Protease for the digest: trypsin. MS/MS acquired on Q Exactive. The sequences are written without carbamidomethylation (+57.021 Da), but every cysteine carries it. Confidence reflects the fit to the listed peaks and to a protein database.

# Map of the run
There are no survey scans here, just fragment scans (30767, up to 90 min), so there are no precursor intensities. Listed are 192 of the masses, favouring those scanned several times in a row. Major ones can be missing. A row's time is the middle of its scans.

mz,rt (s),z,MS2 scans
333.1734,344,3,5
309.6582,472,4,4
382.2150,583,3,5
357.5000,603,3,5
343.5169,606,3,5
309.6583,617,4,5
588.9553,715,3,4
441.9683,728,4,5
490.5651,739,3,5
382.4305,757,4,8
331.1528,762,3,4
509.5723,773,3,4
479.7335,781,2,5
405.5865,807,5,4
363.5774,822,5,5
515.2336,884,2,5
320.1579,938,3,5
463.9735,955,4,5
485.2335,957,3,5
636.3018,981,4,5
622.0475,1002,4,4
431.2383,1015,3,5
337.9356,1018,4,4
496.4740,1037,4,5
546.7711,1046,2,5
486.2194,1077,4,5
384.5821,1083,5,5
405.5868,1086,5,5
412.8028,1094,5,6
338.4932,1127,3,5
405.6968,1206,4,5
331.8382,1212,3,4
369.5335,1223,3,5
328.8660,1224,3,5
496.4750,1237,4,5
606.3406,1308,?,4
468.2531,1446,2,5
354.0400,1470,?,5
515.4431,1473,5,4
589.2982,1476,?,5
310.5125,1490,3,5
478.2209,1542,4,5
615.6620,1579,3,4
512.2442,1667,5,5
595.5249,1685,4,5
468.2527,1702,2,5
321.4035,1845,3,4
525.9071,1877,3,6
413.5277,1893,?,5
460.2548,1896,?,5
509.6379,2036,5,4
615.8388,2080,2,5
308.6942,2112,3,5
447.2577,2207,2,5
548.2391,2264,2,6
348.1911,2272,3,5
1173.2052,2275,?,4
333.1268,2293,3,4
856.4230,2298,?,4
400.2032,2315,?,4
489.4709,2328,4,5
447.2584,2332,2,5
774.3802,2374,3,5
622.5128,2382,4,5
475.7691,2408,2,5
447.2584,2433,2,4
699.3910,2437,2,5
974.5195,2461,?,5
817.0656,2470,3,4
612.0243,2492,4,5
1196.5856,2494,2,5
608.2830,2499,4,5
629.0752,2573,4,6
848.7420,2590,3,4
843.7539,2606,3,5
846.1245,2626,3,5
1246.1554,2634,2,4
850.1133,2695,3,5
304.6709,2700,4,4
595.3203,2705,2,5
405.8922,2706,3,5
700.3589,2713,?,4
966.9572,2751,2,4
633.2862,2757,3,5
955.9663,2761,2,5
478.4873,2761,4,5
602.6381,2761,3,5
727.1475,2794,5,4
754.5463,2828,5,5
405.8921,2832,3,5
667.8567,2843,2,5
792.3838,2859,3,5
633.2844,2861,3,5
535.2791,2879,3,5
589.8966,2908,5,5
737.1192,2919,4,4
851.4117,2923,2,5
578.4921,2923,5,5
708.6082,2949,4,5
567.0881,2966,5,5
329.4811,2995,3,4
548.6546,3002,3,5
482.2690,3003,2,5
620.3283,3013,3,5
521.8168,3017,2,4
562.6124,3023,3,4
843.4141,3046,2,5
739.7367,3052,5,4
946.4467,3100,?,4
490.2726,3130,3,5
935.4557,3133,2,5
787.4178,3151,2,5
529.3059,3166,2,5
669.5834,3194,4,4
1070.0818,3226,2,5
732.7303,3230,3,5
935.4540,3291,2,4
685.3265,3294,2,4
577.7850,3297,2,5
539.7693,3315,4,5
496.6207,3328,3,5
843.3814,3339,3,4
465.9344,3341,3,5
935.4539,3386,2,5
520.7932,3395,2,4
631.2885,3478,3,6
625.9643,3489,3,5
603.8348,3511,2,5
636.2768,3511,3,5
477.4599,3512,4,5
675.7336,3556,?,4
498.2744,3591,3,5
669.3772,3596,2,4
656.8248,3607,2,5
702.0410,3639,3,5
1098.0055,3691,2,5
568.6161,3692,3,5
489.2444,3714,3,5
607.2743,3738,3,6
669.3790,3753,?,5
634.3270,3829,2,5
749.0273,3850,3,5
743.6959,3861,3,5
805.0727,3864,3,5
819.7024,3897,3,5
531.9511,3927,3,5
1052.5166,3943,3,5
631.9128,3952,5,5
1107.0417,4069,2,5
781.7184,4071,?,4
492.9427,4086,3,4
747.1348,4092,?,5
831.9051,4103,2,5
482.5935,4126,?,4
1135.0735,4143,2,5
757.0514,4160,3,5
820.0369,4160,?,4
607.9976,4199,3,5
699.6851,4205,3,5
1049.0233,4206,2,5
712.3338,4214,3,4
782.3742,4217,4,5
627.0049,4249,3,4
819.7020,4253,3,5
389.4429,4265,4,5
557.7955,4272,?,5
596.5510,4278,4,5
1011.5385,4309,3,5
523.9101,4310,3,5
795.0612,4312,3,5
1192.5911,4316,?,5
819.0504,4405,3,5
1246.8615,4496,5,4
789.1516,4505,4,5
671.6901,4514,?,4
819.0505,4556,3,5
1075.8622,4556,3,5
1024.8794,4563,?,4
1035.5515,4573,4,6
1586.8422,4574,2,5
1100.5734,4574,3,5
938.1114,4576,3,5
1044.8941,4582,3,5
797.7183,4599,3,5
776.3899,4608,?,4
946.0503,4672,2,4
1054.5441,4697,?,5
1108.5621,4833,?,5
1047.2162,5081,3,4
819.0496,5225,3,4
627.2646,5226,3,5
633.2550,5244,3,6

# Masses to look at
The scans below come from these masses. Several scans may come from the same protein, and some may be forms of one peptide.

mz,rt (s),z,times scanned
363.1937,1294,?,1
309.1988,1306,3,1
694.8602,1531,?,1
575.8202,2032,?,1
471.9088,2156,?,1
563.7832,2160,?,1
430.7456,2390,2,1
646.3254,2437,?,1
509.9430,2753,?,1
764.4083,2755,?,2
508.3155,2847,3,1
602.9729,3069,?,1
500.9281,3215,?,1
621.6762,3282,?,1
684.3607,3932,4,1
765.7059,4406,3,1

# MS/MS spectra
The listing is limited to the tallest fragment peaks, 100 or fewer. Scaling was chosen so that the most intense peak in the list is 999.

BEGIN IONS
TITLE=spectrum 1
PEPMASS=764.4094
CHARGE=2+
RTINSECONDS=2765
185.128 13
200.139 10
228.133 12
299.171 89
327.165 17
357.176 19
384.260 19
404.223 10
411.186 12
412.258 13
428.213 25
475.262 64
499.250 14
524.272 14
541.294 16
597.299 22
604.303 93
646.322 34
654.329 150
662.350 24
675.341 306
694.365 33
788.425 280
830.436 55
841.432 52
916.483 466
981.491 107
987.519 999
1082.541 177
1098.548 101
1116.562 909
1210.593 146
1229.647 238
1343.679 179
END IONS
Hits: {"IANLEAQLAEAQTR": 0.99}
Ions assigned:
ion	m/z
y9	987.52
y10	1116.56
y8	916.48
y6	675.34
y7	788.43
y11	1229.65
y12	1343.68
y10-18	1098.55
y5	604.30
b3	299.17
y4	475.26
internal ANLE	428.21
internal NLE	357.18
a4	384.26
b5	541.29
b5-17	524.27
b4	412.26
b2	185.13
internal NL	228.13
y3	404.22
internal NL-28	200.14

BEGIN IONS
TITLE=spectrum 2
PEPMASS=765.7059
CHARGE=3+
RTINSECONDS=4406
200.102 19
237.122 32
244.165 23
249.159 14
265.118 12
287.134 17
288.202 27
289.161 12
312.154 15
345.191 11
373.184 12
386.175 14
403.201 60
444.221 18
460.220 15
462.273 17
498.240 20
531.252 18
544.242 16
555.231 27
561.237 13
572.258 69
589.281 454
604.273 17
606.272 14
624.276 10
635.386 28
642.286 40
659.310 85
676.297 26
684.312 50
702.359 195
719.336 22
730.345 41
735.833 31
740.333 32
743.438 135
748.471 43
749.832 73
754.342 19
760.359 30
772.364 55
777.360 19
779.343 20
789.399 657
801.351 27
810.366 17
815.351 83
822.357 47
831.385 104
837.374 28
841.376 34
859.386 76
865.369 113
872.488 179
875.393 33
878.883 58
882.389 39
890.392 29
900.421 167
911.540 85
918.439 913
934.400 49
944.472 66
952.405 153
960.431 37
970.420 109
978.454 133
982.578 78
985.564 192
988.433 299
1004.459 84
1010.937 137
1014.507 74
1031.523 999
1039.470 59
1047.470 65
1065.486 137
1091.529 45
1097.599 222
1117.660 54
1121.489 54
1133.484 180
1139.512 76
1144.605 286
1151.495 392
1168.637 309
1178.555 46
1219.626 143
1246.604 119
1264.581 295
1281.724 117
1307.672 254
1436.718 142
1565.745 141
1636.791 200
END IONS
Hits: {"AQSPAGFAEEYIIESIWNNR": 0.99}
Ions assigned:
ion	m/z
y8	1031.52
y7	918.44
y6	789.40
y4	589.28
b11	1151.50
b10	988.43
b12	1264.58
y9	1144.61
y10	1307.67
y13	1636.79
y5	702.36
b11-18	1133.48
y7-18	900.42
y11	1436.72
y12	1565.75
b10-18	970.42
b7	659.31
b9	859.39
y4-17	572.26
y3	403.20
y6-17	772.36
b8	730.35
b7-17	642.29
b9-18	841.38
b2	200.10
internal PAGFA	444.22
b3	287.13
y3-17	386.18
y2	289.16
internal PAGF	373.18

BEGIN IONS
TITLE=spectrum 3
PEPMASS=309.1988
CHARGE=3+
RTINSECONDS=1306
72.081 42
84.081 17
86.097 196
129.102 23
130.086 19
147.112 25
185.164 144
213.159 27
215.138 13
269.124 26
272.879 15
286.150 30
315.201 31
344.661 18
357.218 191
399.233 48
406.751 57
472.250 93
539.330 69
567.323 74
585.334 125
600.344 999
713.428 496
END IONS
Hits: {"IVIERPAK": 0.99}
Ions assigned:
ion	m/z
y5	600.34
y6	713.43
imm L/I	86.10
y6^2	357.22
a2	185.16
y7^2	406.75
internal IER	399.23
imm V	72.08
y3	315.20
internal ER	286.15
b2	213.16
y1	147.11
y1-18	129.10
y1-17	130.09
imm K-17	84.08

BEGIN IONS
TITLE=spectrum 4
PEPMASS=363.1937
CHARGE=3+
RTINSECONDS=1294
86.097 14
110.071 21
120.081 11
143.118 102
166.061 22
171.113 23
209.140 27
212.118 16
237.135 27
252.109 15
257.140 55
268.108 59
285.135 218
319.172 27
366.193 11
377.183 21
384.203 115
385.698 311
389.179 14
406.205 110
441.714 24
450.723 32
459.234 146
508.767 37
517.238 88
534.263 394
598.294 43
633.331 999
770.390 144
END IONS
Hits: {"AVFHVQSSGR": 0.99}
Ions assigned:
ion	m/z
y6	633.33
y5	534.26
y7^2	385.70
internal FH	285.14
y8^2	459.23
y7	770.39
internal VFH	384.20
y4	406.21
a2	143.12
y5-17	517.24
internal FH-28	257.14
y9^2	508.77
y8-17^2	450.72
internal HV-28	209.14
y3	319.17
internal HV	237.14
b2	171.11
imm H	110.07
y7-17^2	377.18
y4-17	389.18
imm F	120.08

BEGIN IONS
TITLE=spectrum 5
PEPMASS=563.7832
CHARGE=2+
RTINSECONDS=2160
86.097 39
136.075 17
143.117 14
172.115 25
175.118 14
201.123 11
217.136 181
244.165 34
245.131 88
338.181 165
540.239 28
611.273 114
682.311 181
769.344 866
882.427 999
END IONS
Hits: {"MIISAASDYR": 0.99}
Ions assigned:
ion	m/z
y8	882.43
y7	769.34
y6	682.31
a2	217.14
y2	338.18
y5	611.27
b2	245.13
imm L/I	86.10
y4	540.24
imm Y	136.08
y1	175.12
internal IS	201.12

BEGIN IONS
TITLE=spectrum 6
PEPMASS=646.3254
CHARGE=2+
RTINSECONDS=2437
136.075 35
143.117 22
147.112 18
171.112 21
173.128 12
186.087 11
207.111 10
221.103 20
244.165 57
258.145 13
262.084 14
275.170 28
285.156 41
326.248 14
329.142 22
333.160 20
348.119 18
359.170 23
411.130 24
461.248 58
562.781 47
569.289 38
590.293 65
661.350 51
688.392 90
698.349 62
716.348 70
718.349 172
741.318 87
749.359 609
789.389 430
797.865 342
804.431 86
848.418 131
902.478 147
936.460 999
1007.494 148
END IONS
Hits: {"VANAFAQEWQK": 0.99}
Ions assigned:
ion	m/z
y7	936.46
y6	789.39
y5	718.35
y8	1007.49
y4	590.29
y3	461.25
b3	285.16
y2	275.17
a2	143.12
b2	171.11
y1	147.11
y2-17	258.15
internal AN	186.09

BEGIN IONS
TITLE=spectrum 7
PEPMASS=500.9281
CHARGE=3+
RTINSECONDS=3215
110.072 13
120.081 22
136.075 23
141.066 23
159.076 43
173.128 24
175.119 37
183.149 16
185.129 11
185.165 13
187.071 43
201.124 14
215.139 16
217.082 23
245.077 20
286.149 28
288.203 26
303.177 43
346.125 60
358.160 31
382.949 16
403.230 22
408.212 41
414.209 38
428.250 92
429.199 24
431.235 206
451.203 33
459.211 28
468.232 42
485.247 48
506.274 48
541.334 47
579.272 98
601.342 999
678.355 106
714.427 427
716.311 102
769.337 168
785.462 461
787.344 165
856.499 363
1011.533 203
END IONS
Hits: {"GETDELAALVAQQR": 0.99}
Ions assigned:
ion	m/z
y5	601.34
y7	785.46
y6	714.43
y8	856.50
y3	431.24
b8-18	769.34
b8	787.34
b7	716.31
internal ETD	346.13
y4-17	485.25
b2	187.07
a2	159.08
y2	303.18
y3-17	414.21
y1	175.12
internal DEL	358.16
y2-17	286.15
internal TDEL	459.21
internal DELA	429.20
internal TD	217.08
internal DE	245.08
internal LA	185.13

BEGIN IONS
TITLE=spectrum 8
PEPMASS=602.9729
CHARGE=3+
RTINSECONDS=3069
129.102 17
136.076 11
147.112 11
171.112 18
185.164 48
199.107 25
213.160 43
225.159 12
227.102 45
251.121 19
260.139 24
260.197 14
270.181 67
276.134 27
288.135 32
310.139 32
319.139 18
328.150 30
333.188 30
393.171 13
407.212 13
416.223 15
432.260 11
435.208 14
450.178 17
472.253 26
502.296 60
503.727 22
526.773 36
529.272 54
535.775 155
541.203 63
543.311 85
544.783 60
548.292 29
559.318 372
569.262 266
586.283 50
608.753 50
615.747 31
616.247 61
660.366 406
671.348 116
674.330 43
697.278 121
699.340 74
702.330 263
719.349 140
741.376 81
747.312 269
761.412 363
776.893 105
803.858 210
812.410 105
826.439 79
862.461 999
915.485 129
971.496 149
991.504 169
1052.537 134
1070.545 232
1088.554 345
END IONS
Hits: {"IGVMFGNPETTTGGNALK": 0.99}
Ions assigned:
ion	m/z
y9	862.46
y7	660.37
y6	559.32
y8	761.41
y11	1088.55
b7-17	702.33
y11-18	1070.55
y10	991.50
y11-18^2	535.78
b7	719.35
b3	270.18
y11^2	544.78
y5	502.30
internal PE	227.10
internal GVM	288.14
internal PET-18	310.14
internal PET	328.15
b5	548.29
internal PE-28	199.11
internal FGN	319.14
b2	171.11
y1-18	129.10
internal MFGN	450.18
internal GVMF	435.21
y2	260.20
y1	147.11

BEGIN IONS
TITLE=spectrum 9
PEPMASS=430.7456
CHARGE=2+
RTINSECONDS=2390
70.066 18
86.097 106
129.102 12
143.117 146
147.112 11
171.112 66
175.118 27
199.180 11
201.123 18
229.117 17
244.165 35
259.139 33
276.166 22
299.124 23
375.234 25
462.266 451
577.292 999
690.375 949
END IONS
Hits: {"GLLDSVTR": 0.99}
Ions assigned:
ion	m/z
y5	577.29
y6	690.38
y4	462.27
a2	143.12
imm L/I	86.10
b2	171.11
y2-17	259.14
y1	175.12
y3	375.23
y2	276.17
internal VT	201.12
internal LD	229.12

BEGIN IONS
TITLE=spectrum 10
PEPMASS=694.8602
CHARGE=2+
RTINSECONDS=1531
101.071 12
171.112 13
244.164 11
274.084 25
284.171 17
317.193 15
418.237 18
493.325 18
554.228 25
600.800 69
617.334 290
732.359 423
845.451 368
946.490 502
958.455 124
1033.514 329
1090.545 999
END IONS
Hits: {"LGQGSTLDAQTAAR": 0.99}
Ions assigned:
ion	m/z
y11	1090.55
y9	946.49
y7	732.36
y8	845.45
y10	1033.51
y6	617.33
y12-18^2	600.80
y4	418.24
y3	317.19
b2	171.11
imm Q	101.07

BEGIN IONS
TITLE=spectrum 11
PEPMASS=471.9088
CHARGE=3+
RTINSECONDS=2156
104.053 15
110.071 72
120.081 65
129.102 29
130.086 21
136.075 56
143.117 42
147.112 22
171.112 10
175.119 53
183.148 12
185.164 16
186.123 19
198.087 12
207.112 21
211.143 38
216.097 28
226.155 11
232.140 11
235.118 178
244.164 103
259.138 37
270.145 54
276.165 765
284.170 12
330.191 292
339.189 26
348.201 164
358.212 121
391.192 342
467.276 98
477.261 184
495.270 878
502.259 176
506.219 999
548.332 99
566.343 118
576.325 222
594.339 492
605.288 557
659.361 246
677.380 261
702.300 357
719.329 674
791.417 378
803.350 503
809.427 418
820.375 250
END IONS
Hits: {"HPLFVTNVDDTR": 0.99}
Ions assigned:
ion	m/z
y4	506.22
b4	495.27
y2	276.17
y6	719.33
y5	605.29
y7-17	803.35
b5	594.34
b7	809.43
b7-18	791.42
y6-17	702.30
y3	391.19
b3-18	330.19
b6-18	677.38
y7	820.38
b5-18	576.33
b4-18	477.26
b2	235.12
b3	348.20
internal PLF	358.21
a5	566.34
a4	467.28
imm H	110.07
imm F	120.08
y1	175.12
internal PL	211.14
y2-17	259.14
internal TN	216.10
b6-18^2	339.19
internal PL-28	183.15
internal TN-18	198.09

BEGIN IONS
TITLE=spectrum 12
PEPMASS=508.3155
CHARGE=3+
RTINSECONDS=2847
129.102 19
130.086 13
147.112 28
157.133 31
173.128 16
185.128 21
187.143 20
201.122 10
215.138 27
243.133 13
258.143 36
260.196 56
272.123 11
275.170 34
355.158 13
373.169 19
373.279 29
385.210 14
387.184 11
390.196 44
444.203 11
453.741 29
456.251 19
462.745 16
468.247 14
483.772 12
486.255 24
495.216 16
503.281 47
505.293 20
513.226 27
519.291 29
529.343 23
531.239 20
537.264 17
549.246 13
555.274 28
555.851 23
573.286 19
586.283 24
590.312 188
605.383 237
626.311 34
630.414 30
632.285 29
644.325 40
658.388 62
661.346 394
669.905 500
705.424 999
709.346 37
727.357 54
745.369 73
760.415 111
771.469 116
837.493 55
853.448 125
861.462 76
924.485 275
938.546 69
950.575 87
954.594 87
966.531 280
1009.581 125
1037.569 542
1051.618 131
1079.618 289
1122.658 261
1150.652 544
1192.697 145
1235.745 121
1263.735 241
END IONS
Hits: {"IAEVRPQVSGIILK": 0.99}
Ions assigned:
ion	m/z
y13^2	705.42
b11	1150.65
b10	1037.57
y12^2	669.91
a11	1122.66
b12	1263.74
y11^2	605.38
a12	1235.75
y9	954.59
y2	260.20
internal SGI	258.14
a2	157.13
y6	630.41
b10^2	519.29
y3	373.28
y1	147.11
y10^2	555.85
b2	185.13
y3^2	187.14
internal AEVR	456.25
y1-18	129.10
y1-17	130.09
Probably co-isolated: ITSTTSATVASLDQK, 3+, precursor 508.27. Ions: b2 215.14, y2 275.17, y3 390.20, y4 503.28, y5 590.31, y6 661.35, y7 760.42, y8 861.46

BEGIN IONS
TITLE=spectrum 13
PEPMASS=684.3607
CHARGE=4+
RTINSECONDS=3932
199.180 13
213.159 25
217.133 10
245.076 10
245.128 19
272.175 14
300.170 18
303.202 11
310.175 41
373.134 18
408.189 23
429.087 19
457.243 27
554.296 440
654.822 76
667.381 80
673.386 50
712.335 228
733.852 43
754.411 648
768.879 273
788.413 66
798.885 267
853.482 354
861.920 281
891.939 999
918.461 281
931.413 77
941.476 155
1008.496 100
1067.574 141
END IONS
Hits: {"SVDEQEDKPLKVEGIDVVSLPFYK": 0.90}
Ions assigned:
ion	m/z
b16^2	891.94
y6	754.41
y4	554.30
y7	853.48
b14-18^2	768.88
b17^2	941.48
y9	1067.57
y5	667.38
y2	310.18
y3	457.24
internal PFY	408.19
internal PF	245.13
internal DEQ	373.13
internal PF-28	217.13
internal DE	245.08

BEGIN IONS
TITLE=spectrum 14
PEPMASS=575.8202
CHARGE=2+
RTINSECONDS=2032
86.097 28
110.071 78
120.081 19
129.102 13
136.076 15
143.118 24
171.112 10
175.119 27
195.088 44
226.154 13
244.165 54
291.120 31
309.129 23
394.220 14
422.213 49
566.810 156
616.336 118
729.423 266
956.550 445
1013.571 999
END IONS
Hits: {"HGNILEIAQR": 0.99}
Ions assigned:
ion	m/z
y9	1013.57
y8	956.55
y6	729.42
prec-18^2	566.81
y5	616.34
imm H	110.07
b4	422.21
b2	195.09
b3-18	291.12
imm L/I	86.10
y1	175.12
b3	309.13
a4	394.22

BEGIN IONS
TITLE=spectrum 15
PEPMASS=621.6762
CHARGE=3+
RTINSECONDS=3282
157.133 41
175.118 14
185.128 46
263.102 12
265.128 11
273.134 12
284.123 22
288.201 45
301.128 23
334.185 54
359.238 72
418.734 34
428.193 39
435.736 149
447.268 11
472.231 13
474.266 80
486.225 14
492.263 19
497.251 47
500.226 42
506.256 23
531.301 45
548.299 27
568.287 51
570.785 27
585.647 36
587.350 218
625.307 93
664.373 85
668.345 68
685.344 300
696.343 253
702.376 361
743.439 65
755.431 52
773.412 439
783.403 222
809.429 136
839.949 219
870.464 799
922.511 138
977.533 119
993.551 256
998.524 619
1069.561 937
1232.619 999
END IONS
Hits: {"AIIPVHYAGAPADIDAIR": 0.99}
Ions assigned:
ion	m/z
y12	1232.62
y11	1069.56
y8	870.46
y10	998.52
y7	773.41
y6	702.38
y13^2	685.34
b10	993.55
y15^2	783.40
y16^2	839.95
y5	587.35
y8^2	435.74
b9	922.51
internal PVHYAG	625.31
y4	474.27
y3	359.24
internal PVH	334.19
internal PVHYA	568.29
internal PVHY	497.25
b2	185.13
y2	288.20
a2	157.13
internal HY	301.13
internal PAD	284.12
y1	175.12
internal HY-28	273.13
internal IPVH	447.27

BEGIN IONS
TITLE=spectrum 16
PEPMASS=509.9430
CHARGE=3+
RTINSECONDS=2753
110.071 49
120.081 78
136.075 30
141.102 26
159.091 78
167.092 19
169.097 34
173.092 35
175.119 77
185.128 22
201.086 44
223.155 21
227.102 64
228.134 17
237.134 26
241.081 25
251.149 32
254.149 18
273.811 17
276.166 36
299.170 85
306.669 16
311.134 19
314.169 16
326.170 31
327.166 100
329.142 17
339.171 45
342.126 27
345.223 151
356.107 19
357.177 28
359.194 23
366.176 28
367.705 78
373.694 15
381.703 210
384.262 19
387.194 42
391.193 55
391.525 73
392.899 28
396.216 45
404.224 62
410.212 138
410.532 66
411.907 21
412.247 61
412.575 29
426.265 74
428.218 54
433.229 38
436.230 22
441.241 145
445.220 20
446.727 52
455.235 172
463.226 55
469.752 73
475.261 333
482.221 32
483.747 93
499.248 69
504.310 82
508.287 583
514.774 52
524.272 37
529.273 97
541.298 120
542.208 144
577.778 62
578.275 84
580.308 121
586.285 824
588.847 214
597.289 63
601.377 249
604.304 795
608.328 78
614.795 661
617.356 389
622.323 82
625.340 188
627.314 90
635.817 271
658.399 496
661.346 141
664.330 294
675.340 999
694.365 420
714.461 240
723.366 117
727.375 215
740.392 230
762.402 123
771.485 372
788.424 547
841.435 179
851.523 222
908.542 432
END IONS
The same neutral mass as scan 1, at another charge and at about the same time. The peaks in common include that scan's b2, b3, b5, y3, y4, y5, y6 and y7.
Hits: {"IANLEAQLAEAQTR": 0.99}
Ions assigned:
ion	m/z
y6	675.34
y5	604.30
y7	788.42
y4	475.26
b7	740.39
b5	541.30
b7-17	723.37
b3	299.17
y1	175.12
y3	404.22
y3-17	387.19
b5-17	524.27
y2	276.17
internal NLE	357.18
b2	185.13
internal EAQ-18	311.13
internal EAQ	329.14
internal LEA	314.17

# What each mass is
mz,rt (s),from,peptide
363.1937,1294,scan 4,AVFHVQSSGR
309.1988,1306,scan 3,IVIERPAK
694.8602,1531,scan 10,LGQGSTLDAQTAAR
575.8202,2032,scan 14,HGNILEIAQR
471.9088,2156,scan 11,HPLFVTNVDDTR
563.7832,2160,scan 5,MIISAASDYR
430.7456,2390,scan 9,GLLDSVTR
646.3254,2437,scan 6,VANAFAQEWQK
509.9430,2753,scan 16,IANLEAQLAEAQTR
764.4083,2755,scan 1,IANLEAQLAEAQTR
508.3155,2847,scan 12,IAEVRPQVSGIILK
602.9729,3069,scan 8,IGVMFGNPETTTGGNALK
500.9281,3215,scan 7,GETDELAALVAQQR
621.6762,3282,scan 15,AIIPVHYAGAPADIDAIR
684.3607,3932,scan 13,SVDEQEDKPLKVEGIDVVSLPFYK
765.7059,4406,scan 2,AQSPAGFAEEYIIESIWNNR